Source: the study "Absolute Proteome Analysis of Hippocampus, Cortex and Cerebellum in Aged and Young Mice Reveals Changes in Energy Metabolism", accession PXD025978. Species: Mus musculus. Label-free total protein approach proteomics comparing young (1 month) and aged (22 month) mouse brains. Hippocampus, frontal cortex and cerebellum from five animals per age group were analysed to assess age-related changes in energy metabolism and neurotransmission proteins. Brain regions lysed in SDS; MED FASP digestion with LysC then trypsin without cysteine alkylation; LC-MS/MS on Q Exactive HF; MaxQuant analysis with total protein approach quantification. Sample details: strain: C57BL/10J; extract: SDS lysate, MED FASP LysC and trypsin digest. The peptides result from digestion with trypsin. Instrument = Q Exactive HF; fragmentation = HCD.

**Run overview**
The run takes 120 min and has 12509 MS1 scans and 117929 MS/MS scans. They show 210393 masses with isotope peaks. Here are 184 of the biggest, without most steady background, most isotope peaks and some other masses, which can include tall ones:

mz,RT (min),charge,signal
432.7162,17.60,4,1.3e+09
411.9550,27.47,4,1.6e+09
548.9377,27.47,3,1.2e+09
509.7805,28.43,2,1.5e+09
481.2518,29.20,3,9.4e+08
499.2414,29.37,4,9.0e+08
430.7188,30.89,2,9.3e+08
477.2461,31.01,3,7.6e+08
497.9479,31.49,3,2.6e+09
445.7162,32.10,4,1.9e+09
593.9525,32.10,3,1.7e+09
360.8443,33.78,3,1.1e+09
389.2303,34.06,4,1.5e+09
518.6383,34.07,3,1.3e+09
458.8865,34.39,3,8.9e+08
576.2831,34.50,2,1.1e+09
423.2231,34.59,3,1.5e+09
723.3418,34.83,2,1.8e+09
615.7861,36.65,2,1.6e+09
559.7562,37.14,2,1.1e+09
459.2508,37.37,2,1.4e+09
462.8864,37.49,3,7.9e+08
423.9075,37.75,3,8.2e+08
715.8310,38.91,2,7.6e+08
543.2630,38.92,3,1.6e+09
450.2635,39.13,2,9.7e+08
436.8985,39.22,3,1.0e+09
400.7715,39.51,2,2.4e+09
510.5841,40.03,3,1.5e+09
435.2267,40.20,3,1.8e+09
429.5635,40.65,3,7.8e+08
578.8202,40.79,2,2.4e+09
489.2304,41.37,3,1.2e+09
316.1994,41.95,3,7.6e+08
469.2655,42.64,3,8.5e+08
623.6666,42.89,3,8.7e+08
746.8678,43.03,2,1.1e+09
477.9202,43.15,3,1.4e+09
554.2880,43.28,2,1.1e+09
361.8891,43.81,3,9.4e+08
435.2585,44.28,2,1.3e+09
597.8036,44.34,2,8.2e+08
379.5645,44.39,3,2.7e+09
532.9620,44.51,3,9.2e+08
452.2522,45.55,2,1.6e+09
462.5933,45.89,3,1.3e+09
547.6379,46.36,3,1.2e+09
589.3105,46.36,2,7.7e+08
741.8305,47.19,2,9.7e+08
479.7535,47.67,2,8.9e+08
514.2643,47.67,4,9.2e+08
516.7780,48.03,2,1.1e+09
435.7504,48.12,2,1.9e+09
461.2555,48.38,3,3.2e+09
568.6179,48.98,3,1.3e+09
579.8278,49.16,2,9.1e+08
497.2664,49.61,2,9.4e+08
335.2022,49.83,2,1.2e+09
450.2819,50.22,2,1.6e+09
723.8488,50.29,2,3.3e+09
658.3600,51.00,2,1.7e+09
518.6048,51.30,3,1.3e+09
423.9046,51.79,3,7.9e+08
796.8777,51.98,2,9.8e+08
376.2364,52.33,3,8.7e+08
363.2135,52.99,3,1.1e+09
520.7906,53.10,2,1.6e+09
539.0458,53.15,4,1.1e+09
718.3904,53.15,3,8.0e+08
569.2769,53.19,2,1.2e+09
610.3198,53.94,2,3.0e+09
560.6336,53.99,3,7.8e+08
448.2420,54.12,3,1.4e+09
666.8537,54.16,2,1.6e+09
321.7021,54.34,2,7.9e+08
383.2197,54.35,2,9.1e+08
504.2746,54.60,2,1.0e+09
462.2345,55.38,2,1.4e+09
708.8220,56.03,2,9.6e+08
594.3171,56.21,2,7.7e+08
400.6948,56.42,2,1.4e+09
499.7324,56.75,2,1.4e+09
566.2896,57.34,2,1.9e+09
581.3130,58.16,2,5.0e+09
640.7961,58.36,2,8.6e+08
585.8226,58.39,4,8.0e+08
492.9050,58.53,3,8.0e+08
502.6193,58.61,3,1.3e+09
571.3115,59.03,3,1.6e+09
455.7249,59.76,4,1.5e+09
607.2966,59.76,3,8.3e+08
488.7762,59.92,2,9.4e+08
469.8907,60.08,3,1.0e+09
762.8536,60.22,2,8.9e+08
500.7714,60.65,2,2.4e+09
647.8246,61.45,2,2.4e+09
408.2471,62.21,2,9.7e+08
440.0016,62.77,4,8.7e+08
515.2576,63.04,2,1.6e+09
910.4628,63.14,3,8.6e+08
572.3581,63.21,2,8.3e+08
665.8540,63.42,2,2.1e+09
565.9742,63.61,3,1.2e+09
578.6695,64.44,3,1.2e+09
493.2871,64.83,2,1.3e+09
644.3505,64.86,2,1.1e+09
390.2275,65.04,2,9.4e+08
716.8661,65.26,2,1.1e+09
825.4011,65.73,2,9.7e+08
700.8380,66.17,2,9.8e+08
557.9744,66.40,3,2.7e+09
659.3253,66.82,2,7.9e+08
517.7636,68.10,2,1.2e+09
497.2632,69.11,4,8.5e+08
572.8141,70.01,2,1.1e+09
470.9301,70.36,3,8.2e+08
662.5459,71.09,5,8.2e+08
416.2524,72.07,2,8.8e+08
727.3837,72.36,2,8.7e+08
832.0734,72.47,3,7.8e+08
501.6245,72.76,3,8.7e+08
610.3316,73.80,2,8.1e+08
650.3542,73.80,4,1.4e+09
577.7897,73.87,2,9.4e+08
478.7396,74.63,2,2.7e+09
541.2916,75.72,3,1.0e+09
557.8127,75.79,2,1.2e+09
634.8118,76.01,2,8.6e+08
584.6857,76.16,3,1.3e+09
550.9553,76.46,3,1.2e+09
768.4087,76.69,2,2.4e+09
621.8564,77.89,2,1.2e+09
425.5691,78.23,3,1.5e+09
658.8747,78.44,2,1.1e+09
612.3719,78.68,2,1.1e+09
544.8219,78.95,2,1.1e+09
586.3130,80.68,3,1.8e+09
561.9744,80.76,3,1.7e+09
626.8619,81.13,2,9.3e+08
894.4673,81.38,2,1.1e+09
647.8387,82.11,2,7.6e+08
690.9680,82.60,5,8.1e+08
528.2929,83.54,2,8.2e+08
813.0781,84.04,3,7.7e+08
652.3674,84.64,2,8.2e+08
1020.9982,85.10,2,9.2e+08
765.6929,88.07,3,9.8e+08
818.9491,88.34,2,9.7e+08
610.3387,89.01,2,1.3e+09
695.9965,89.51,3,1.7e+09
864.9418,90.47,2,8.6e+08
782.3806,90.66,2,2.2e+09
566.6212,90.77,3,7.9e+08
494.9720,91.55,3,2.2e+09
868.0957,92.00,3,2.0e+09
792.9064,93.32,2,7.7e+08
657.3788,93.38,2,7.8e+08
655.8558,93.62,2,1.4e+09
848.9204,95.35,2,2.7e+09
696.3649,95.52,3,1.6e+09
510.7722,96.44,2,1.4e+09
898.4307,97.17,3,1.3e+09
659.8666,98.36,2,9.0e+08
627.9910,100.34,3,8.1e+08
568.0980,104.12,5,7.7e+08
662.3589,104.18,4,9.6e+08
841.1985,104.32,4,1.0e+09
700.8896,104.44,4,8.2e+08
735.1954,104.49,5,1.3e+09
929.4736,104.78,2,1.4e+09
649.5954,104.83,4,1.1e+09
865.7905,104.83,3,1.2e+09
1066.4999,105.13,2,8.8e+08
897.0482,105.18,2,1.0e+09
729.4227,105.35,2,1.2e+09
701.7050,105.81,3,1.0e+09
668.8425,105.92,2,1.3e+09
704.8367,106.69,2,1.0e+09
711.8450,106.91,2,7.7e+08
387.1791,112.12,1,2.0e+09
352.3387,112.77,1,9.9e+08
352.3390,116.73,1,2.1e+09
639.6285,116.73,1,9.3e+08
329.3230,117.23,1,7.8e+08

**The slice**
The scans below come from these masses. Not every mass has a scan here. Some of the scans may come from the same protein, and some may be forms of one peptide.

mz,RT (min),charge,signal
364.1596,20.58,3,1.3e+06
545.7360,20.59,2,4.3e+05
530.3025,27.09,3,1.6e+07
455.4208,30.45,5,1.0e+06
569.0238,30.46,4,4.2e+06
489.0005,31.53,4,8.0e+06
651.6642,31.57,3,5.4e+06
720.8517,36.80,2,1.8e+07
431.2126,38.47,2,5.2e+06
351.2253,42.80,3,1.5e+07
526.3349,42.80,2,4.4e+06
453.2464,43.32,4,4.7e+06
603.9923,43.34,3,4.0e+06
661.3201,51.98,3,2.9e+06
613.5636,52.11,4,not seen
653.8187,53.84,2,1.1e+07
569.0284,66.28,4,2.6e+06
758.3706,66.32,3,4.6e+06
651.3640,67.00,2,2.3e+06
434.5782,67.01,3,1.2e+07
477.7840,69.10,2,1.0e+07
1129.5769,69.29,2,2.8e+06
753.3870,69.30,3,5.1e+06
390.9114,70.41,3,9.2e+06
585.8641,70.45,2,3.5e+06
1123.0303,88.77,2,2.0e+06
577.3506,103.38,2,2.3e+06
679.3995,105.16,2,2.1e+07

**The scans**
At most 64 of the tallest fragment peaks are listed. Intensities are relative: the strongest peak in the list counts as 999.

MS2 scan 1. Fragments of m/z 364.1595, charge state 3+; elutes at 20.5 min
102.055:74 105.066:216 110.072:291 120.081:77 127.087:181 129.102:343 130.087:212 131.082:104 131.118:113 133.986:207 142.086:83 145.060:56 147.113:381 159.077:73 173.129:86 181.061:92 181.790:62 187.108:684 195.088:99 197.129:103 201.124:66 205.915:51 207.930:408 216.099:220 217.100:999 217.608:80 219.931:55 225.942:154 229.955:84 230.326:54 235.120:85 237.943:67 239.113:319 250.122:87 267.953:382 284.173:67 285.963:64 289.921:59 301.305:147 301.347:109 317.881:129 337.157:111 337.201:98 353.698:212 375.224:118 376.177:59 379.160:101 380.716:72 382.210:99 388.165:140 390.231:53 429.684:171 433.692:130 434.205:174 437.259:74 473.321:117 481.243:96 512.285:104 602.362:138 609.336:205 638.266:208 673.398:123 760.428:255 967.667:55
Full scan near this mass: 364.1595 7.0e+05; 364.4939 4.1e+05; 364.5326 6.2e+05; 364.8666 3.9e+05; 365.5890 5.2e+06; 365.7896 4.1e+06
Fragment annotation: 147.113 -> y1 +K | 250.122 -> y2 +C | 337.157 -> y3 +S | 434.205 -> y4 +P | 217.608 -> y4++ | 638.266 -> y6 +TC | 388.165 -> y7++ +H | 129.102 -> y1-H2O | 130.087 -> y1-NH3 | 379.160 -> y7-H2O++ | 429.684 -> y8-H2O++ | 187.108 -> a2 | 110.072 -> imm. H
Likeliest peptide: DVTHTCPSCK 99%
Protein: Cell death-inducing p53-target protein 1 (Cdip1, Q9DB75)
Another precursor seems to contribute: SQISAEARVK [z=3] - 216.099 -> b2 | 473.321 -> y4 | 602.362 -> y5 | 673.398 -> y6 | 760.428 -> y7

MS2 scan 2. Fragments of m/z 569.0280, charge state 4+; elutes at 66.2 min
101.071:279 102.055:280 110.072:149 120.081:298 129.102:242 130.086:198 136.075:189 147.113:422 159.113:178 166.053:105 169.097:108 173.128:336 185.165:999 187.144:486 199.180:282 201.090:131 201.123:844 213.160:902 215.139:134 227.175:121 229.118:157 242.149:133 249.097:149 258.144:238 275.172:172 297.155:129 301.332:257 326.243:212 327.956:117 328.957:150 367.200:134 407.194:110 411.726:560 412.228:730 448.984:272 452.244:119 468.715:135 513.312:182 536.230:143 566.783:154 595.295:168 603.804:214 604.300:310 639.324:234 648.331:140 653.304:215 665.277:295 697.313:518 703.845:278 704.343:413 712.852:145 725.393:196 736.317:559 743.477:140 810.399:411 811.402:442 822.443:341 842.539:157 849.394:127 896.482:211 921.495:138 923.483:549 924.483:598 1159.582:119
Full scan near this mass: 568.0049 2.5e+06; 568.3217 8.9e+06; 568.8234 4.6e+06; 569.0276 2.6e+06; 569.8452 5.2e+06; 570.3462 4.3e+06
Fragment annotation: 147.113 -> y1 +K | 407.194 -> y3 +ME | 536.230 -> y4 +E | 665.277 -> y5 +E | 736.317 -> y6 +A | 849.394 -> y7 +I | 648.331 -> b12++ | 712.852 -> b13++ +E | 129.102 -> y1-H2O | 130.086 -> y1-NH3 | 258.144 -> y2-H2O | 249.097 -> b2-NH3 | 468.715 -> b8-NH3++ | 603.804 -> b11-H2O++ | 604.300 -> b11-NH3++ | 639.324 -> b12-H2O++ | 703.845 -> b13-H2O++ | 704.343 -> b13-NH3++ | 101.071 -> a1 | 102.055 -> imm. E | 110.072 -> imm. H
Likeliest peptide: QHGMIRTEITGAEIAEEMEK 90%
Protein: Arf-GAP with SH3 domain, ANK repeat and PH domain-containing protein 1 (Asap1, Q9QWY8)
Another precursor seems to contribute: VLLLSQDYGK [z=2] - 213.160 -> b2 | 326.243 -> b3 | 697.313 -> y6 | 810.399 -> y7 | 923.483 -> y8

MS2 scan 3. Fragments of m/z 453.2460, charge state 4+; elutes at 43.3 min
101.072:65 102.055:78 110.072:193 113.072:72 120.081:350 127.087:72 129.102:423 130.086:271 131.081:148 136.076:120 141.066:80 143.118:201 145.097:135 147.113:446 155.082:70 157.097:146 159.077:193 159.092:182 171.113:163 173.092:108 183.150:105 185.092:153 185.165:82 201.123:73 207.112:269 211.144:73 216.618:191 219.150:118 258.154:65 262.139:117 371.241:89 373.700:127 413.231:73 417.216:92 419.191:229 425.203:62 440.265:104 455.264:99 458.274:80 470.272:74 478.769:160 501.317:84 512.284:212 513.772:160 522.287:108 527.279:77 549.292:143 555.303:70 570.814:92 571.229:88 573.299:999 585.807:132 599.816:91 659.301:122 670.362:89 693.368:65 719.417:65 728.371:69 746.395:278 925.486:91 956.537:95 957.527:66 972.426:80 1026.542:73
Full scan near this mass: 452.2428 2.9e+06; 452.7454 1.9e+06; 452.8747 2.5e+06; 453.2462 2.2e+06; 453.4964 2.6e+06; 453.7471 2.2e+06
Fragment annotation: 147.113 -> y1 +K | 131.081 -> y2++ +N | 455.264 -> y4 +PP | 512.284 -> y5 +G | 746.395 -> y7 +PH | 373.700 -> y7++ | 956.537 -> y9 +PL | 478.769 -> y9++ | 522.287 -> y10++ +S | 570.814 -> y11++ +P | 413.231 -> y12+++ +P | 258.154 -> b2 +RT | 371.241 -> b3 +L | 458.274 -> b4 +S | 573.299 -> b5 +D | 670.362 -> b6 +P | 129.102 -> y1-H2O | 130.086 -> y1-NH3 | 1026.542 -> y10-NH3 | 513.772 -> y10-NH3++ | 440.265 -> b4-H2O | 127.087 -> GP-CO internal | 155.082 -> GP internal | 157.097 -> PS-CO internal | 183.150 -> PL-CO internal | 185.092 -> PS internal | 201.123 -> LS internal | 211.144 -> PL internal | 110.072 -> imm. H
Likeliest peptide: RTLSDPPSPLPHGPPNK 99%
Protein: Arf-GAP with SH3 domain, ANK repeat and PH domain-containing protein 1 (Asap1, Q9QWY8)

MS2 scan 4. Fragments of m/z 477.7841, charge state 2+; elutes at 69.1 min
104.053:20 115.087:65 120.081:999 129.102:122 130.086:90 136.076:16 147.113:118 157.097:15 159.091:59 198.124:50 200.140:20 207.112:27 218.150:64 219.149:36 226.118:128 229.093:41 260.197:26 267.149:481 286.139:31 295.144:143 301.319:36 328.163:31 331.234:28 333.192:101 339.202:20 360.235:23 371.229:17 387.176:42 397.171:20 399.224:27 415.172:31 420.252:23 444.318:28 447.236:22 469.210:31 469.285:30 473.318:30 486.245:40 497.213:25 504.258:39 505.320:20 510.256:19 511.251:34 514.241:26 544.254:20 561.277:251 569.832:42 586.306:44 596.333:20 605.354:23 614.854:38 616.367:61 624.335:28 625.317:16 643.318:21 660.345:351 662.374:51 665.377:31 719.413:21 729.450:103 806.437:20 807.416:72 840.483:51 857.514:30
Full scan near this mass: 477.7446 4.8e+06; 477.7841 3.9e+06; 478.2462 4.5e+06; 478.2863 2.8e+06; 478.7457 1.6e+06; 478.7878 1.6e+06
Fragment annotation: 147.113 -> y1 +K | 218.150 -> y2 +A | 331.234 -> y3 +L | 444.318 -> y4 +L | 616.367 -> y6 +GD | 729.450 -> y7 +L | 857.514 -> y8 +Q | 226.118 -> b2 +PQ | 339.202 -> b3 +L | 511.251 -> b5 +GD | 624.335 -> b6 +L | 129.102 -> y1-H2O | 130.086 -> y1-NH3 | 200.140 -> y2-H2O | 840.483 -> y8-NH3 | 420.252 -> y8-H2O++ | 719.413 -> b7-H2O | 198.124 -> a2
Likeliest peptide: PQLGDLLAK 99%
Protein: Arf-GAP with SH3 domain, ANK repeat and PH domain-containing protein 1 (Asap1, Q9QWY8)

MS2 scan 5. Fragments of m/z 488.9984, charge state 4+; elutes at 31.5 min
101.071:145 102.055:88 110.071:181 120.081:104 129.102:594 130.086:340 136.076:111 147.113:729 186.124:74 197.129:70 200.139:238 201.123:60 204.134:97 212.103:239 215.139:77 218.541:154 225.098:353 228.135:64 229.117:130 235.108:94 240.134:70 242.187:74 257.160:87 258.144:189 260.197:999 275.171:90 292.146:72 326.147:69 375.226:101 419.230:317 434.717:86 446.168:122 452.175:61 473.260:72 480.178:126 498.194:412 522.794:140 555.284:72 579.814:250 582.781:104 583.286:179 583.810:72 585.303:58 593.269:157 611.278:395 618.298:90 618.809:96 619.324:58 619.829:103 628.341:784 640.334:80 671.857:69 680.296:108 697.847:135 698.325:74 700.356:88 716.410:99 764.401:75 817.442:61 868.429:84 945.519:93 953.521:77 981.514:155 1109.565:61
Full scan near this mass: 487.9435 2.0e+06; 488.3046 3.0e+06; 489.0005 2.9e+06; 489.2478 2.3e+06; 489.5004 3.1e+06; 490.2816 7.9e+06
Fragment annotation: 147.113 -> y1 +K | 275.171 -> y2 +Q | 945.519 -> y8 | 473.260 -> y8++ | 522.794 -> y9++ +V | 579.814 -> y10++ +N | 628.341 -> y11++ +P | 419.230 -> y11+++ | 671.857 -> y12++ +S | 225.098 -> b2 +SH | 326.147 -> b3 +T | 498.194 -> b5 +GD | 611.278 -> b6 +L | 129.102 -> y1-H2O | 130.086 -> y1-NH3 | 257.160 -> y2-H2O | 258.144 -> y2-NH3 | 619.829 -> y11-NH3++ | 593.269 -> b6-H2O | 680.296 -> b7-H2O | 583.286 -> a6 | 200.139 -> VQ-CO internal | 201.123 -> LS internal | 212.103 -> PN internal | 228.135 -> VQ internal | 229.117 -> DL internal | 101.071 -> imm. Q | 110.071 -> imm. H
Likeliest peptide: SHTGDLSPNVQSRDAIQK 99%
Protein: Arf-GAP with SH3 domain, ANK repeat and PH domain-containing protein 1 (Asap1, Q9QWY8)

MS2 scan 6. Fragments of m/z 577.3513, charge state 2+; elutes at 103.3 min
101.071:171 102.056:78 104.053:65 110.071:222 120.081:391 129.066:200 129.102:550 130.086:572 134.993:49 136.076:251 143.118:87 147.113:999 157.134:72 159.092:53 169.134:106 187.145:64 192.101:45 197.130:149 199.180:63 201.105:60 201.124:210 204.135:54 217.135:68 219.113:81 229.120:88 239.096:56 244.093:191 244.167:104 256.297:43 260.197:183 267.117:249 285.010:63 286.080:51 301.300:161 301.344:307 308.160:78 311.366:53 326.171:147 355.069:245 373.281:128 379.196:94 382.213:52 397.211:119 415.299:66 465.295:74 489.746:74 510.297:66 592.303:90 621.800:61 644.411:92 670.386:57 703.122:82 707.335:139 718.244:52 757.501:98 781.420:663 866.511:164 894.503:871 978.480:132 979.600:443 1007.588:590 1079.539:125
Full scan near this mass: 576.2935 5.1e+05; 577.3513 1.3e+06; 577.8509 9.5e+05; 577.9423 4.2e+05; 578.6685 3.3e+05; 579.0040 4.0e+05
Fragment annotation: 147.113 -> y1 +K | 260.197 -> y2 +I | 373.281 -> y3 +L | 644.411 -> y5 +RD | 757.501 -> y6 +L | 465.295 -> y8++ +TA | 326.171 -> b3 +[-17.0265]-QLT | 397.211 -> b4 +A | 510.297 -> b5 +L | 781.420 -> b7 +RD | 894.503 -> b8 +L | 1007.588 -> b9 +I | 129.102 -> y1-H2O | 130.086 -> y1-NH3 | 308.160 -> b3-H2O | 379.196 -> b4-H2O | 382.213 -> b7-H2O++ | 197.130 -> a2 | 866.511 -> a8 | 979.600 -> a9 | 201.124 -> DL-CO internal | 229.120 -> DL internal | 101.071 -> imm. Q
Likeliest peptide: [-17.0265]-QLTALRDLIK 99%
Protein: Arf-GAP with SH3 domain, ANK repeat and PH domain-containing protein 1 (Asap1, Q9QWY8)
Another precursor seems to contribute: GADIMYTGTLDCWRK [z=3] - 129.066 -> b2 | 244.093 -> b3 | 592.303 -> y4 | 707.335 -> y5 | 978.480 -> y8

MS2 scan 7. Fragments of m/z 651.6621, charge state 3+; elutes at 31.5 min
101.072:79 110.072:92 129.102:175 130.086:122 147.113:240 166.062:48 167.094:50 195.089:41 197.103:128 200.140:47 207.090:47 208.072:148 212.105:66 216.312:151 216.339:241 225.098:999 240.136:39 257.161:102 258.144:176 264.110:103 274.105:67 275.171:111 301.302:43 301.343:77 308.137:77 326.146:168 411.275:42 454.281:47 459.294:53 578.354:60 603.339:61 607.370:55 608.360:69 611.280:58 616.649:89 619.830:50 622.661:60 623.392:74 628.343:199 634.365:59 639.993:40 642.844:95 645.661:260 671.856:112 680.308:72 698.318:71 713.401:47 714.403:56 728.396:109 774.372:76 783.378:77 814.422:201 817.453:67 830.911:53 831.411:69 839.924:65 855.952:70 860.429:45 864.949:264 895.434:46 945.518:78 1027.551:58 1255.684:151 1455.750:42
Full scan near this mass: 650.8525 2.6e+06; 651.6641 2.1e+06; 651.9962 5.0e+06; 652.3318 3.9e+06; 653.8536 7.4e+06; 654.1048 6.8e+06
The same neutral mass as scan 5, at another charge and at about the same time. Shared peaks include that scan's b2, b3, b6, y1, y2, y8, y11++ and y12++.
Fragment annotation: 147.113 -> y1 +K | 275.171 -> y2 +Q | 459.294 -> y4 +AI | 817.453 -> y7 +SRD | 945.518 -> y8 +Q | 1255.684 -> y11 +PNV | 628.343 -> y11++ | 671.856 -> y12++ +S | 728.396 -> y13++ +L | 814.422 -> y15++ +GD | 864.949 -> y16++ +T | 225.098 -> b2 +SH | 326.146 -> b3 +T | 611.280 -> b6 +GDL | 698.318 -> b7 +S | 783.378 -> b15++ | 839.924 -> b16++ +I | 129.102 -> y1-H2O | 130.086 -> y1-NH3 | 257.161 -> y2-H2O | 258.144 -> y2-NH3 | 713.401 -> y6-NH3 | 1027.551 -> y9-NH3 | 619.830 -> y11-NH3++ | 855.952 -> y16-H2O++ | 207.090 -> b2-H2O | 308.137 -> b3-H2O | 680.308 -> b7-H2O | 774.372 -> b15-H2O++ | 830.911 -> b16-H2O++ | 831.411 -> b16-NH3++ | 895.434 -> b17-NH3++ | 197.103 -> a2 | 645.661 -> prec-H2O+++ | 212.105 -> PN internal | 274.105 -> TGD internal | 101.072 -> imm. Q | 110.072 -> imm. H
Likeliest peptide: SHTGDLSPNVQSRDAIQK 99%
Protein: Arf-GAP with SH3 domain, ANK repeat and PH domain-containing protein 1 (Asap1, Q9QWY8)

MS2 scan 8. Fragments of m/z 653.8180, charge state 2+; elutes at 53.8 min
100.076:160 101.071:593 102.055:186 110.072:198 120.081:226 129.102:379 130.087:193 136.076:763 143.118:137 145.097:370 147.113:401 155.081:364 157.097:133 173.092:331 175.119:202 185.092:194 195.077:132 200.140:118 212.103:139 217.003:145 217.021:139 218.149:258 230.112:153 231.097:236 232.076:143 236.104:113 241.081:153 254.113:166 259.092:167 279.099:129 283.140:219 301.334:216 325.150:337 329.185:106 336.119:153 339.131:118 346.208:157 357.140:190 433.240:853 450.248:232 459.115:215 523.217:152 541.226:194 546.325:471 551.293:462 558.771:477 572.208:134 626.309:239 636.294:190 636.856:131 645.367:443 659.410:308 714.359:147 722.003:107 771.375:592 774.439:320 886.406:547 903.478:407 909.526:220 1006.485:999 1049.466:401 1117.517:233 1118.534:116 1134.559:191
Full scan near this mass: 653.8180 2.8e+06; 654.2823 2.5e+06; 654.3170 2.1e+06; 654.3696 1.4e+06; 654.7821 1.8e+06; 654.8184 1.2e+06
Fragment annotation: 147.113 -> y1 +K | 218.149 -> y2 +A | 346.208 -> y3 +Q | 433.240 -> y4 +S | 546.325 -> y5 +L | 659.410 -> y6 +L | 774.439 -> y7 +D | 903.478 -> y8 +E | 1006.485 -> y9 +C | 173.092 -> b2 +AT | 129.102 -> y1-H2O | 130.087 -> y1-NH3 | 200.140 -> y2-H2O | 329.185 -> y3-NH3 | 1117.517 -> y10-NH3 | 558.771 -> y10-H2O++ | 155.081 -> b2-H2O | 283.140 -> b3-H2O | 145.097 -> a2 | 101.071 -> imm. Q | 102.055 -> imm. E
Likeliest peptide: ATQCEDLLSQAK 99%
Protein: Arf-GAP with SH3 domain, ANK repeat and PH domain-containing protein 1 (Asap1, Q9QWY8)

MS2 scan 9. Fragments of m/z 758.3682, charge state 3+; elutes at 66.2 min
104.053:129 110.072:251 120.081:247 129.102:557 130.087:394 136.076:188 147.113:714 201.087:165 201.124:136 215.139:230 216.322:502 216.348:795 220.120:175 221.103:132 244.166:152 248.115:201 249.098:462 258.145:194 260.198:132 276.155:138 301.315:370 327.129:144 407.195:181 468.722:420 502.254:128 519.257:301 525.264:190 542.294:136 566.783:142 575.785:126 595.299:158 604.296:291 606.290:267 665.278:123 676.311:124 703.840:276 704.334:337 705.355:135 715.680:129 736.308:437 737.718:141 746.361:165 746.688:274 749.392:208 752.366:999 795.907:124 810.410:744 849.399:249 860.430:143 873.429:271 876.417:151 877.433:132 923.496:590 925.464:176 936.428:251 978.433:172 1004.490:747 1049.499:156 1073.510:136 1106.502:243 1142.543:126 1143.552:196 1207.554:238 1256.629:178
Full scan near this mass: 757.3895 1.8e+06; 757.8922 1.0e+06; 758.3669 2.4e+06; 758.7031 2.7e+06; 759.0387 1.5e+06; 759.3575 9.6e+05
The same neutral mass as scan 2, at another charge and at about the same time. The peaks in common include scan 2's y1, y3, y5, y6 and y7.
Fragment annotation: 147.113 -> y1 +K | 276.155 -> y2 +E | 407.195 -> y3 +M | 665.278 -> y5 +EE | 736.308 -> y6 +A | 849.399 -> y7 +I | 978.433 -> y8 +E | 1106.502 -> y10 +GA | 1207.554 -> y11 +T | 1004.490 -> y18++ | 715.680 -> y19+++ +H | 129.102 -> y1-H2O | 130.087 -> y1-NH3 | 258.145 -> y2-H2O | 248.115 -> b2-H2O | 249.098 -> b2-NH3 | 705.355 -> b6-H2O | 936.428 -> b8-NH3 | 468.722 -> b8-NH3++ | 525.264 -> b9-NH3++ | 575.785 -> b10-NH3++ | 604.296 -> b11-NH3++ | 703.840 -> b13-H2O++ | 704.334 -> b13-NH3++ | 795.907 -> b15-H2O++ | 860.430 -> b16-H2O++ | 752.366 -> prec-H2O+++ | 201.087 -> AE internal | 215.139 -> IT internal | 104.053 -> imm. M | 110.072 -> imm. H
Likeliest peptide: QHGMIRTEITGAEIAEEMEK 99%
Protein: Arf-GAP with SH3 domain, ANK repeat and PH domain-containing protein 1 (Asap1, Q9QWY8)

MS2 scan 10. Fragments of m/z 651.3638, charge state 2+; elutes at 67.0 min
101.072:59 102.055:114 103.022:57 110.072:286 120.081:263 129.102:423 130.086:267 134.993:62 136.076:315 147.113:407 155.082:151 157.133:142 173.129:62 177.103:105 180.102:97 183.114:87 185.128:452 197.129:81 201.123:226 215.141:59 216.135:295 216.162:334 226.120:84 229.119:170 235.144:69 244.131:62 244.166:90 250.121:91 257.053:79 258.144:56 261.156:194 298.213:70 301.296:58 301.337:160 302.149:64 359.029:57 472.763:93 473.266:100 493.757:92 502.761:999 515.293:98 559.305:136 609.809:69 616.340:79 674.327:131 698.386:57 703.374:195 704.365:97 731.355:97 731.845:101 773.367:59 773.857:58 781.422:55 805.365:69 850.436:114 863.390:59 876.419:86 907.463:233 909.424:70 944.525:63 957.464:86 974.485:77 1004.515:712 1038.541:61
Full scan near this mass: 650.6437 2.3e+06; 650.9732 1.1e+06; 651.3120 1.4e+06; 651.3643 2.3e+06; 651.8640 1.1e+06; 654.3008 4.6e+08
Fragment annotation: 147.113 -> y1 +K | 515.293 -> y4 +PRD | 616.340 -> y5 +T | 703.374 -> y6 +S | 850.436 -> y7 +F | 907.463 -> y8 +G | 1004.515 -> y9 +P | 502.761 -> y9++ | 559.305 -> y10++ +L | 185.128 -> b2 +LA | 298.213 -> b3 +L | 129.102 -> y1-H2O | 130.086 -> y1-NH3 | 244.131 -> y2-H2O | 493.757 -> y9-H2O++ | 157.133 -> a2 | 155.082 -> PG internal | 302.149 -> PGF internal | 120.081 -> imm. F
Likeliest peptide: LALPGFSTPRDK 99%
Protein: Arf-GAP with SH3 domain, ANK repeat and PH domain-containing protein 1 (Asap1, Q9QWY8)

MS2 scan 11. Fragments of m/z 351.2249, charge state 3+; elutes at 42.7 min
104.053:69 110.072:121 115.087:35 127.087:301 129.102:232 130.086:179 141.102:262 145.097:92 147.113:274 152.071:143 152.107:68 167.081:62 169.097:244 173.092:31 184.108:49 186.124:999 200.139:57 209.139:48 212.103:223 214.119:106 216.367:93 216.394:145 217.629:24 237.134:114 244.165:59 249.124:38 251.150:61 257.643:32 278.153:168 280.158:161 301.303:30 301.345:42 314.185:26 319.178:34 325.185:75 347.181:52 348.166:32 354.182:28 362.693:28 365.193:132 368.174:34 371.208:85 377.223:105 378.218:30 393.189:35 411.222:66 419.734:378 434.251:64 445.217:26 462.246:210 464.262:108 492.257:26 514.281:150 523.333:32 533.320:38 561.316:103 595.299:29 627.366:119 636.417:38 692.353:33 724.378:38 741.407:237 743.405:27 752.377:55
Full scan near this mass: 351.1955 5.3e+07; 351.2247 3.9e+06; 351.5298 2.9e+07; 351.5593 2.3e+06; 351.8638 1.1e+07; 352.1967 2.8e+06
Fragment annotation: 147.113 -> y1 +K | 244.165 -> y2 +P | 173.092 -> b2 +TA | 129.102 -> y1-H2O | 130.086 -> y1-NH3 | 325.185 -> b4-H2O | 145.097 -> a2
Likeliest peptide: TALGPRVLPK 90%
Protein: Arf-GAP with SH3 domain, ANK repeat and PH domain-containing protein 1 (Asap1, Q9QWY8)
Another precursor seems to contribute: NVPNLHVMK [z=3] - 214.119 -> b2 | 278.153 -> y2 | 377.223 -> y3 | 514.281 -> y4 | 627.366 -> y5 | 741.407 -> y6

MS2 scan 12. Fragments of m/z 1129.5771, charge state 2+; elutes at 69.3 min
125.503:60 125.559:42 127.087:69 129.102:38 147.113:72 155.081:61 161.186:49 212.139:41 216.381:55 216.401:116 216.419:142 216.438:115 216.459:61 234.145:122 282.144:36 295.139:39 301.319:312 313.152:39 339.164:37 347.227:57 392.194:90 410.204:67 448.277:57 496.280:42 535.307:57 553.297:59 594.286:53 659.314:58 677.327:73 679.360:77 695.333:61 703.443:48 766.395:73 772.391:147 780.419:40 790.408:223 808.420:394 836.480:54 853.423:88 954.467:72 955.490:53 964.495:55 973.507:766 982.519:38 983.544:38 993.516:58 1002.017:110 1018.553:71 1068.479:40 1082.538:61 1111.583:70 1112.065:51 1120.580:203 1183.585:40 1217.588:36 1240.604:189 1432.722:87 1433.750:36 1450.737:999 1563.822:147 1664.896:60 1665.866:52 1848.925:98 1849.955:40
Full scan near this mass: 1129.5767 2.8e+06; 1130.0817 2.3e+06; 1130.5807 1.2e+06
Fragment annotation: 147.113 -> y1 +K | 234.145 -> y2 +S | 347.227 -> y3 +L | 448.277 -> y4 +T | 535.307 -> y5 +S | 679.360 -> y7 +GS | 766.395 -> y8 +S | 853.423 -> y9 +S | 954.467 -> y10 +T | 1082.538 -> y11 +Q | 1183.585 -> y12 +T | 1240.604 -> y13 +G | 1450.737 -> y15 +PL | 1563.822 -> y16 +L | 1664.896 -> y17 +T | 1848.925 -> y19 +PS | 973.507 -> y20++ +P | 1002.017 -> y21++ +G | 155.081 -> b2 +GP | 313.152 -> b4 +TG | 410.204 -> b5 +P | 594.286 -> b7 +PS | 695.333 -> b8 +T | 808.420 -> b9 +L | 1018.553 -> b11 +PL | 129.102 -> y1-H2O | 1432.722 -> y15-H2O | 964.495 -> y20-H2O++ | 993.516 -> y21-NH3++ | 295.139 -> b4-H2O | 392.194 -> b5-H2O | 677.327 -> b8-H2O | 790.408 -> b9-H2O | 127.087 -> a2 | 780.419 -> a9 | 1120.580 -> prec-H2O++ | 282.144 -> PPS internal | 339.164 -> GPPS internal
Likeliest peptide: GPTGPPSTLPLGTQTSSGSSTLSK 99%
Protein: Arf-GAP with SH3 domain, ANK repeat and PH domain-containing protein 1 (Asap1, Q9QWY8)

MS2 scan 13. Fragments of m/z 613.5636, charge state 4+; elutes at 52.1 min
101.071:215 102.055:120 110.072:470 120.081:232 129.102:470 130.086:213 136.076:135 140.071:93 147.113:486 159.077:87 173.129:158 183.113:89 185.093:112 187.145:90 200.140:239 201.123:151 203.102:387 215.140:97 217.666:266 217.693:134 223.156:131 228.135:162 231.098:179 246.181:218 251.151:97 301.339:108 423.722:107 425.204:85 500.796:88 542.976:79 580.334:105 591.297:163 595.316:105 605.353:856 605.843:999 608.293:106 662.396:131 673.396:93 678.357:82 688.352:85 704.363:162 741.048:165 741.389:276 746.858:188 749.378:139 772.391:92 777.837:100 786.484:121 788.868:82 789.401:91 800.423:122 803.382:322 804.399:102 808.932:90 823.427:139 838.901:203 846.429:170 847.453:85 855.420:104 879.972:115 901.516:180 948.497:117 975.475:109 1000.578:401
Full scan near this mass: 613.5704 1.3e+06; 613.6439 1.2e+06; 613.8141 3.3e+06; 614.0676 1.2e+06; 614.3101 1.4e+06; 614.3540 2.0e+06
Fragment annotation: 147.113 -> y1 +K | 749.378 -> y6 | 846.429 -> y7 +P | 423.722 -> y7++ | 823.427 -> y14++ | 879.972 -> y15++ +L | 948.497 -> y16++ +H | 678.357 -> y17+++ +H | 741.048 -> y19+++ +TS | 231.098 -> b2 +TE | 746.858 -> b13++ | 129.102 -> y1-H2O | 130.086 -> y1-NH3 | 203.102 -> a2 | 425.204 -> PPET internal | 101.071 -> imm. Q | 102.055 -> imm. E | 110.072 -> imm. H | 120.081 -> imm. F | 741.389 -> y19+++ iso1
Likeliest peptide: TETSHHLSLDRTNIPPETFQK 90%
Protein: Arf-GAP with SH3 domain, ANK repeat and PH domain-containing protein 1 (Asap1, Q9QWY8)

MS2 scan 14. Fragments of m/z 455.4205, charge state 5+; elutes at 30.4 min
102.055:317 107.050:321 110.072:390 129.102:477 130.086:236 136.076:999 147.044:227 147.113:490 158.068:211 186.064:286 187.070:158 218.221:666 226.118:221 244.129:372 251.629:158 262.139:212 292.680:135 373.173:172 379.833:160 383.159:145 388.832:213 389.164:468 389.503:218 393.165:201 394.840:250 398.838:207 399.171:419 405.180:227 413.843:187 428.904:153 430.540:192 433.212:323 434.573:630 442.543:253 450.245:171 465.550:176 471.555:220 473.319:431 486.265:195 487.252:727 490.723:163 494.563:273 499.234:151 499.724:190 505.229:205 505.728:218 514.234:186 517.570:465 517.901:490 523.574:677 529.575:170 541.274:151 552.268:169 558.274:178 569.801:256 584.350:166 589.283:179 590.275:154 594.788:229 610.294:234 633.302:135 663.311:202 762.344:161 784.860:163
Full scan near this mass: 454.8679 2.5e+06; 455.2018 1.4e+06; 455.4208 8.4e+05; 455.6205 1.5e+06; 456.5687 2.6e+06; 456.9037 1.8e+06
Fragment annotation: 147.113 -> y1 +K | 262.139 -> y2 +D | 487.252 -> y4 +PQ | 244.129 -> y4++ | 517.570 -> y14+++ | 594.788 -> b10++ | 663.311 -> b11++ +H | 442.543 -> b11+++ | 471.555 -> b12+++ +S | 529.575 -> b14+++ +SS | 129.102 -> y1-H2O | 130.086 -> y1-NH3 | 373.173 -> y3-NH3 | 784.860 -> b14-H2O++ | 102.055 -> a1 | 110.072 -> imm. H | 517.901 -> y14+++ iso1
Likeliest peptide: ERSPRPQSFCHSSSISPQDK 90%
Protein: Arf-GAP with SH3 domain, ANK repeat and PH domain-containing protein 1 (Asap1, Q9QWY8)

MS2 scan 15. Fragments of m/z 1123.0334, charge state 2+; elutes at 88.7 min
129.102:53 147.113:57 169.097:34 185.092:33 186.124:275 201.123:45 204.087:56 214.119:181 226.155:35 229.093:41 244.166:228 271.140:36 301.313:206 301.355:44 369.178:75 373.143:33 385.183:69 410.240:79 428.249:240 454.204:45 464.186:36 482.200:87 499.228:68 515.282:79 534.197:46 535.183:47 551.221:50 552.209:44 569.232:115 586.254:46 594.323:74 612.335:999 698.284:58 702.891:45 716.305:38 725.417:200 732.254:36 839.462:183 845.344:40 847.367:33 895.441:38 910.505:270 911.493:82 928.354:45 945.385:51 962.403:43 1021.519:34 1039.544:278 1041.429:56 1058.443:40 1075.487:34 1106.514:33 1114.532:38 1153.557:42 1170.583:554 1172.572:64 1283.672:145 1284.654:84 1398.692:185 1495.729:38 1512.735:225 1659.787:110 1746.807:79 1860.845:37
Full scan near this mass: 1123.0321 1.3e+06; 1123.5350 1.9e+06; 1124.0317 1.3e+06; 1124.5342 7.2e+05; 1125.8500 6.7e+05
Fragment annotation: 147.113 -> y1 +K | 244.166 -> y2 +P | 428.249 -> y4 +PS | 515.282 -> y5 +S | 612.335 -> y6 +P | 725.417 -> y7 +L | 839.462 -> y8 +N | 910.505 -> y9 +A | 1039.544 -> y10 +E | 1170.583 -> y11 +M | 1283.672 -> y12 +I | 1398.692 -> y13 +D | 1512.735 -> y14 +N | 1659.787 -> y15 +F | 214.119 -> b2 +NV | 271.140 -> b3 +G | 385.183 -> b4 +N | 499.228 -> b5 +N | 586.254 -> b6 +S | 847.367 -> b8 +FN | 962.403 -> b9 +D | 1075.487 -> b10 +I | 129.102 -> y1-H2O | 226.155 -> y2-H2O | 410.240 -> y4-H2O | 594.323 -> y6-H2O | 1021.519 -> y10-H2O | 1153.557 -> y11-NH3 | 1495.729 -> y14-NH3 | 482.200 -> b5-NH3 | 569.232 -> b6-NH3 | 716.305 -> b7-NH3 | 945.385 -> b9-NH3 | 1058.443 -> b10-NH3 | 186.124 -> a2 | 1114.532 -> prec-NH3++ | 185.092 -> PS internal | 229.093 -> NN internal | 369.178 -> PSPS internal | 373.143 -> GNNS internal
Likeliest peptide: NVGNNSFNDIMEANLPSPSPK 99%
Protein: Arf-GAP with SH3 domain, ANK repeat and PH domain-containing protein 1 (Asap1, Q9QWY8)

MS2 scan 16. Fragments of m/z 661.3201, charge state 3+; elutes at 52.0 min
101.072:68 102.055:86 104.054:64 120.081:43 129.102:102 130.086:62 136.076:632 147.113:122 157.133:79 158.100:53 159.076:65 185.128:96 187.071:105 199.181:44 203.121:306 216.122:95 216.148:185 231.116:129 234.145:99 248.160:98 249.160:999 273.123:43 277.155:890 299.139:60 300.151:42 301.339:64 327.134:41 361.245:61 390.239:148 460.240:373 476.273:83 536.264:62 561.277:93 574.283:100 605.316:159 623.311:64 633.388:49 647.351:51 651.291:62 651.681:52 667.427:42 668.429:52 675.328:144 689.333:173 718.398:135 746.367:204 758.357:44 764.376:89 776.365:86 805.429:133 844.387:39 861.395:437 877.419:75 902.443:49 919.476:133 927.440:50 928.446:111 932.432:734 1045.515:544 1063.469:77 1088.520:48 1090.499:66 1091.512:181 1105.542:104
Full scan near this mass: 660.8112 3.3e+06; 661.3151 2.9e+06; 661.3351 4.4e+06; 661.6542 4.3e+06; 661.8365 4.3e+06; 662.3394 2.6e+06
Fragment annotation: 147.113 -> y1 +K | 248.160 -> y2 +T | 361.245 -> y3 +L | 476.273 -> y4 +D | 605.316 -> y5 +E | 718.398 -> y6 +L | 805.429 -> y7 +S | 919.476 -> y8 +N | 460.240 -> y8++ | 1105.542 -> y10 +GE | 561.277 -> b5 | 689.333 -> b6 +Q | 776.365 -> b7 +S | 877.419 -> b8 +T | 1063.469 -> b10 +GE | 129.102 -> y1-H2O | 130.086 -> y1-NH3 | 902.443 -> y8-NH3 | 1088.520 -> y10-NH3 | 758.357 -> b7-H2O | 101.072 -> imm. Q | 102.055 -> imm. E | 120.081 -> imm. F
Likeliest peptide: AFRGEQSTGENSLEDLTK 99%
Protein: Arf-GAP with SH3 domain, ANK repeat and PH domain-containing protein 1 (Asap1, Q9QWY8)

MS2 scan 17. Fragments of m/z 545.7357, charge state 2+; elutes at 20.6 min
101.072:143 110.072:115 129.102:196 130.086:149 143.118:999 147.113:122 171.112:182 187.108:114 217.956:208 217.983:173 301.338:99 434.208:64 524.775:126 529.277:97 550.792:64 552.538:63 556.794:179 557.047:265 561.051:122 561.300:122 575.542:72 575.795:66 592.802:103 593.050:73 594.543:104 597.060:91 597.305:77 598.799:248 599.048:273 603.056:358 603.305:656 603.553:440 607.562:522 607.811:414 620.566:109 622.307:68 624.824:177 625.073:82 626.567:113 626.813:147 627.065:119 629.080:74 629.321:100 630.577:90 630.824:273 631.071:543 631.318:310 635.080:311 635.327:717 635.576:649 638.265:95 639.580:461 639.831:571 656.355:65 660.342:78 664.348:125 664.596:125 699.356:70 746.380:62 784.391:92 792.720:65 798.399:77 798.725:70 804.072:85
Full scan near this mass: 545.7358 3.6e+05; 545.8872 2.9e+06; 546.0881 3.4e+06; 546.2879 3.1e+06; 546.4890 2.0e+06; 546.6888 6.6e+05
Same neutral mass as scan 1, in a different charge state and at about the same time. Shared peaks include that scan's y1, y4 and y6.
Fragment annotation: 147.113 -> y1 +K | 434.208 -> y4 +PSC | 638.265 -> y6 +TC | 129.102 -> y1-H2O | 130.086 -> y1-NH3 | 187.108 -> a2 | 110.072 -> imm. H
Likeliest peptide: DVTHTCPSCK 90%
Protein: Cell death-inducing p53-target protein 1 (Cdip1, Q9DB75)

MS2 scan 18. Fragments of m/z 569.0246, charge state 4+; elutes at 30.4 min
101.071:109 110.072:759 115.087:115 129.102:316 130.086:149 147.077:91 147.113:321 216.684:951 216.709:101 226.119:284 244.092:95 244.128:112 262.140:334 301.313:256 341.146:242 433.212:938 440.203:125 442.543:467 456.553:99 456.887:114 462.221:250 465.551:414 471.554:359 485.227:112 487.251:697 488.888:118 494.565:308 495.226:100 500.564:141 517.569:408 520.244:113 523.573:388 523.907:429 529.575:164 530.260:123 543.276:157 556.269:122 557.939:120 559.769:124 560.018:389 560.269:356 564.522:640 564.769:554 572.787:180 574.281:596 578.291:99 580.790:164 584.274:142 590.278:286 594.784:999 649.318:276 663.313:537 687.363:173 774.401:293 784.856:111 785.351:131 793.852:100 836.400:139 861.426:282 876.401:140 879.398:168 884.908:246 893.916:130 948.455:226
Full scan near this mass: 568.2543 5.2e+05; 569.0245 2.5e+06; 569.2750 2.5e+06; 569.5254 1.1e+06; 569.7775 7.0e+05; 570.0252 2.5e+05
Same neutral mass as scan 14, at another charge and at about the same time. Shared peaks include scan 14's b11+++, b12+++, b14+++, y1, y2, y4, y4++ and y14+++.
Fragment annotation: 147.113 -> y1 +K | 262.140 -> y2 +D | 487.251 -> y4 +PQ | 244.128 -> y4++ | 574.281 -> y5 +S | 687.363 -> y6 +I | 774.401 -> y7 +S | 861.426 -> y8 +S | 948.455 -> y9 +S | 517.569 -> y14+++ | 543.276 -> b9++ | 594.784 -> b10++ +C | 663.313 -> b11++ +H | 442.543 -> b11+++ | 471.554 -> b12+++ +S | 500.564 -> b13+++ +S | 793.852 -> b14++ +S | 529.575 -> b14+++ | 893.916 -> b16++ +IS | 129.102 -> y1-H2O | 130.086 -> y1-NH3 | 556.269 -> y5-H2O | 784.856 -> b14-H2O++ | 785.351 -> b14-NH3++ | 884.908 -> b16-H2O++ | 564.522 -> prec-H2O++++ | 564.769 -> prec-NH3++++ | 226.119 -> PQ internal | 244.092 -> QD internal | 341.146 -> PQD internal | 101.071 -> imm. Q | 110.072 -> imm. H
Likeliest peptide: ERSPRPQSFCHSSSISPQDK 99%
Protein: Arf-GAP with SH3 domain, ANK repeat and PH domain-containing protein 1 (Asap1, Q9QWY8)

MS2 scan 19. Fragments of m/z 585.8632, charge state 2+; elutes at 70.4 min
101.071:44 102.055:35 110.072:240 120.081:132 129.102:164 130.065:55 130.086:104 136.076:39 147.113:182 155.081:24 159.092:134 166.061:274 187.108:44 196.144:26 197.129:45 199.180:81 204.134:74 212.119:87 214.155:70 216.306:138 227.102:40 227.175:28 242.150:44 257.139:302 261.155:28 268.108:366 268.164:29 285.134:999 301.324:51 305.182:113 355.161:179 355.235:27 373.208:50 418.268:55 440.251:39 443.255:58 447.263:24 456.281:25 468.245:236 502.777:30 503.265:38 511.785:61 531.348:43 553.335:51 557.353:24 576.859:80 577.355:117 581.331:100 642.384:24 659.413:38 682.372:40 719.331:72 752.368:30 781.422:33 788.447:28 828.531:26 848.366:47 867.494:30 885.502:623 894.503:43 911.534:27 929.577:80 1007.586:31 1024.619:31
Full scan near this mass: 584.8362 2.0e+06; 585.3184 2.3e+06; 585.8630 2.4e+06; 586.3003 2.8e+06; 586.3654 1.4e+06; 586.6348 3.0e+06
Against scan 6, this peptide measures about 17.02 Da heavier. Recurring here: scan 6's y1. Moved by the same mass: that scan's b8 to 911.534, b9 to 1024.619.
Fragment annotation: 147.113 -> y1 +K | 828.531 -> y7 | 929.577 -> y8 +T | 242.150 -> b2 +QL | 911.534 -> b8 | 1024.619 -> b9 +I | 129.102 -> y1-H2O | 130.086 -> y1-NH3 | 781.422 -> b7-NH3 | 894.503 -> b8-NH3 | 447.263 -> b8-H2O++ | 1007.586 -> b9-NH3 | 101.071 -> a1 | 214.155 -> a2 | 576.859 -> prec-H2O++ | 577.355 -> prec-NH3++
Likeliest peptide: QLTALRDLIK 90%
Protein: Arf-GAP with SH3 domain, ANK repeat and PH domain-containing protein 1 (Asap1, Q9QWY8)
Another precursor seems to contribute: IIQTPGLWESENQNK [z=3] - 227.175 -> b2 | 261.155 -> y2 | 355.235 -> b3 | 456.281 -> b4 | 553.335 -> b5 | 719.331 -> y6

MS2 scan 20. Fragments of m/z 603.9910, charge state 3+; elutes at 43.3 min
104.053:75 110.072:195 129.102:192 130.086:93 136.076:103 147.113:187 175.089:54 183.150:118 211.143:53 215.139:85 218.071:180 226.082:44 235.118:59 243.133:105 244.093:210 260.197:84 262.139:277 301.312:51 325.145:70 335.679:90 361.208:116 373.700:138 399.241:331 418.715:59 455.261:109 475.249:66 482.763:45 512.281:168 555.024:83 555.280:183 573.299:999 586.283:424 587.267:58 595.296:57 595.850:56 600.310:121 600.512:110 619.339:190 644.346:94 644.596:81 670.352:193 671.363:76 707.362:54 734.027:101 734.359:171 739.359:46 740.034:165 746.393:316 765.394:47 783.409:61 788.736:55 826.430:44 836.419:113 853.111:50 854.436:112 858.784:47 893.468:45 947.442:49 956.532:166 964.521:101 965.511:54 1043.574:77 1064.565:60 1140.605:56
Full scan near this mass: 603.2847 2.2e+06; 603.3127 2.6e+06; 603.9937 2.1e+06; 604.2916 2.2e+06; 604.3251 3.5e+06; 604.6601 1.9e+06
The same neutral mass as scan 3, at another charge and at about the same time. The peaks in common include scan 3's b5, b6, y1, y4, y5, y7, y7++ and y9.
Fragment annotation: 147.113 -> y1 +K | 455.261 -> y4 +PPN | 512.281 -> y5 +G | 746.393 -> y7 +PH | 373.700 -> y7++ | 956.532 -> y9 +PL | 1140.605 -> y11 +PS | 619.339 -> y12++ +P | 573.299 -> b5 | 670.352 -> b6 +P | 335.679 -> b6++ | 854.436 -> b8 +PS | 1064.565 -> b10 +PL | 129.102 -> y1-H2O | 130.086 -> y1-NH3 | 836.419 -> b8-H2O | 418.715 -> b8-H2O++ | 183.150 -> PL-CO internal | 211.143 -> PL internal | 215.139 -> TL internal | 235.118 -> PH internal | 110.072 -> imm. H
Likeliest peptide: RTLSDPPSPLPHGPPNK 99%
Protein: Arf-GAP with SH3 domain, ANK repeat and PH domain-containing protein 1 (Asap1, Q9QWY8)

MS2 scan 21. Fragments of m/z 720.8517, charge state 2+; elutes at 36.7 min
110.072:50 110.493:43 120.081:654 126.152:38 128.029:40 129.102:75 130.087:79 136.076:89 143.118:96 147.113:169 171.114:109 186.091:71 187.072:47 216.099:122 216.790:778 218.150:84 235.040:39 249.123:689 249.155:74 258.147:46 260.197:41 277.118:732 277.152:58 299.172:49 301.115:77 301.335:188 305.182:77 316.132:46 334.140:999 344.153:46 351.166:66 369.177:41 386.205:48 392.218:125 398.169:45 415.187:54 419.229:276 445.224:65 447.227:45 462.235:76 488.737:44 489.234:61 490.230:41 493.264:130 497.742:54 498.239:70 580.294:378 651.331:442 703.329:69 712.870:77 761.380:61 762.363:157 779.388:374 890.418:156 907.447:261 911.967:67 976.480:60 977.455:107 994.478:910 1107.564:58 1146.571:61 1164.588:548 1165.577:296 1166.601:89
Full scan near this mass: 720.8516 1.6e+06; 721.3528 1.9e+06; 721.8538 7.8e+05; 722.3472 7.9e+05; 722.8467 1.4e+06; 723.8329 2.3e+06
Fragment annotation: 147.113 -> y1 +K | 218.150 -> y2 +A | 305.182 -> y3 +S | 392.218 -> y4 +S | 493.264 -> y5 +T | 580.294 -> y6 +S | 651.331 -> y7 +A | 779.388 -> y8 +Q | 907.447 -> y9 +Q | 994.478 -> y10 +S | 497.742 -> y10++ | 1107.564 -> y11 +L | 1164.588 -> y12 +G | 277.118 -> b2 +FE | 334.140 -> b3 +G | 447.227 -> b4 +L | 129.102 -> y1-H2O | 130.087 -> y1-NH3 | 761.380 -> y8-H2O | 762.363 -> y8-NH3 | 890.418 -> y9-NH3 | 445.224 -> y9-H2O++ | 976.480 -> y10-H2O | 977.455 -> y10-NH3 | 488.737 -> y10-H2O++ | 489.234 -> y10-NH3++ | 1146.571 -> y12-H2O | 316.132 -> b3-H2O | 249.123 -> a2 | 419.229 -> a4 | 143.118 -> GL-CO internal | 171.114 -> GL internal | 187.072 -> EG internal | 216.099 -> SQ internal | 386.205 -> GLSQ internal | 120.081 -> imm. F
Likeliest peptide: FEGLSQQASTSSAK 99%
Protein: Arf-GAP with SH3 domain, ANK repeat and PH domain-containing protein 1 (Asap1, Q9QWY8)

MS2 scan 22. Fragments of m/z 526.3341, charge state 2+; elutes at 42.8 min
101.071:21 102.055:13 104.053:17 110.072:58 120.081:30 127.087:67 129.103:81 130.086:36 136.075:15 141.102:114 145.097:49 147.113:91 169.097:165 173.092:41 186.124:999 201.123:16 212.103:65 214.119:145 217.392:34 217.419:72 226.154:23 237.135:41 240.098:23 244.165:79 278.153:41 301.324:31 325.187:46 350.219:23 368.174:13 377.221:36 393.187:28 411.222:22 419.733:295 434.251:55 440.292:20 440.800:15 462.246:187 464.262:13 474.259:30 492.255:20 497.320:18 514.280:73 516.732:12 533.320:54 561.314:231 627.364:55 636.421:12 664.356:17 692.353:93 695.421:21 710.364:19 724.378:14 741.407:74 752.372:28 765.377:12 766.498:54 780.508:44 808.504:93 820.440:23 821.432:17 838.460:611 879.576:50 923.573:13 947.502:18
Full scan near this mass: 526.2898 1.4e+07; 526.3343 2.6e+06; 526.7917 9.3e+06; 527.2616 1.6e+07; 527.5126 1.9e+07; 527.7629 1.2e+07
Same neutral mass as scan 11, at another charge and at about the same time. Shared peaks include that scan's b2, y1 and y2.
Fragment annotation: 147.113 -> y1 +K | 244.165 -> y2 +P | 766.498 -> y7 | 879.576 -> y8 +L | 440.292 -> y8++ | 173.092 -> b2 +TA | 695.421 -> b7 | 808.504 -> b8 +L | 129.103 -> y1-H2O | 130.086 -> y1-NH3 | 226.154 -> y2-H2O | 325.187 -> b4-H2O | 145.097 -> a2 | 780.508 -> a8
Likeliest peptide: TALGPRVLPK 90%
Protein: Arf-GAP with SH3 domain, ANK repeat and PH domain-containing protein 1 (Asap1, Q9QWY8)
Another precursor seems to contribute: NVPNLHVMK [z=2] - 214.119 -> b2 | 278.153 -> y2 | 377.221 -> y3 | 514.280 -> y4 | 627.364 -> y5 | 741.407 -> y6 | 838.460 -> y7

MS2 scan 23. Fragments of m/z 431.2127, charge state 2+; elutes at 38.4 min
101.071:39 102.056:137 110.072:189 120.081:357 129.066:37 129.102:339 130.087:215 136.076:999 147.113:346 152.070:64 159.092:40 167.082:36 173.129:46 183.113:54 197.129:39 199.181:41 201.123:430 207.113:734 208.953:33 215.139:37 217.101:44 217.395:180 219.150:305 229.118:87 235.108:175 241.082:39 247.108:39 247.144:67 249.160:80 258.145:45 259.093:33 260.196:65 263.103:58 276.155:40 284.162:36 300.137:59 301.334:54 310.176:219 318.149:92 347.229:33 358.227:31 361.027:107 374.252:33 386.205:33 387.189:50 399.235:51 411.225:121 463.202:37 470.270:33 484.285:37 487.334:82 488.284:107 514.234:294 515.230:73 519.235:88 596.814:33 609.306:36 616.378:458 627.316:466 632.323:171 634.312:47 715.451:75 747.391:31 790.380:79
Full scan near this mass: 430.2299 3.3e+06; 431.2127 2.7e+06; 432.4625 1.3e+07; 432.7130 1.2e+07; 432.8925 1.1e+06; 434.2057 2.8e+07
Fragment annotation: 147.113 -> y1 +K | 310.176 -> y2 +Y | 411.225 -> y3 +T | 514.234 -> y4 +C | 627.316 -> y5 +I | 790.380 -> y6 +Y | 235.108 -> b2 +AY | 129.102 -> y1-H2O | 130.087 -> y1-NH3 | 609.306 -> y5-H2O | 207.113 -> a2 | 217.101 -> IC internal | 300.137 -> ICT-H2O internal | 318.149 -> ICT internal | 136.076 -> imm. Y
Likeliest peptide: AYICTYK 99%
Protein: Cell death-inducing p53-target protein 1 (Cdip1, Q9DB75)

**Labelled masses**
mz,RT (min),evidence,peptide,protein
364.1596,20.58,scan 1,DVTHTCPSCK,Cdip1
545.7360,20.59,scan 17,DVTHTCPSCK,Cdip1
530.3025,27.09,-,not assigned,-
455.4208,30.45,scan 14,ERSPRPQSFCHSSSISPQDK,Asap1
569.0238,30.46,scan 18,ERSPRPQSFCHSSSISPQDK,Asap1
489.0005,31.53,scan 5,SHTGDLSPNVQSRDAIQK,Asap1
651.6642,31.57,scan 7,SHTGDLSPNVQSRDAIQK,Asap1
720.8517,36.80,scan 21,FEGLSQQASTSSAK,Asap1
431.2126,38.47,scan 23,AYICTYK,Cdip1
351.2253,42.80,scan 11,TALGPRVLPK,Asap1
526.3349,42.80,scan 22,TALGPRVLPK,Asap1
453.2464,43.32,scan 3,RTLSDPPSPLPHGPPNK,Asap1
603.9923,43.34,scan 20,RTLSDPPSPLPHGPPNK,Asap1
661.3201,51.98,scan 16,AFRGEQSTGENSLEDLTK,Asap1
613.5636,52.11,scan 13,TETSHHLSLDRTNIPPETFQK,Asap1
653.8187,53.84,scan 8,ATQCEDLLSQAK,Asap1
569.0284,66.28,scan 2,QHGMIRTEITGAEIAEEMEK,Asap1
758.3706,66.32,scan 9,QHGMIRTEITGAEIAEEMEK,Asap1
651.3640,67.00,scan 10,LALPGFSTPRDK,Asap1
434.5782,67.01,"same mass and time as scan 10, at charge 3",LALPGFSTPRDK,Asap1
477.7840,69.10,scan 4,PQLGDLLAK,Asap1
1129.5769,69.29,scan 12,GPTGPPSTLPLGTQTSSGSSTLSK,Asap1
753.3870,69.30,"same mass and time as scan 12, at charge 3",GPTGPPSTLPLGTQTSSGSSTLSK,Asap1
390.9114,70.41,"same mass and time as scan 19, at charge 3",QLTALRDLIK,Asap1
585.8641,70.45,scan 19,QLTALRDLIK,Asap1
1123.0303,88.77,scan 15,NVGNNSFNDIMEANLPSPSPK,Asap1
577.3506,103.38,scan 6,[-17.0265]-QLTALRDLIK,Asap1
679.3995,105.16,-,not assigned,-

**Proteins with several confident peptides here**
- Scans 1, 17 and 23: 2 peptides of Cell death-inducing p53-target protein 1 (Cdip1, Q9DB75). These scans cover residues 189-205 of its 208 residues.
- Scans 2, 3, 4, 5, 6, 7, 8, 9, 10, 11, 12, 13, 14, 15, 16, 18, 19, 20, 21 and 22: 14 peptides of Arf-GAP with SH3 domain, ANK repeat and PH domain-containing protein 1 (Asap1, Q9QWY8). These scans cover residues 190-209, 285-294, 437-454, 524-544, 697-708, 746-777, 816-839, 851-867, 888-911, 921-941, 1011-1019 and 1039-1056 of its 1147 residues.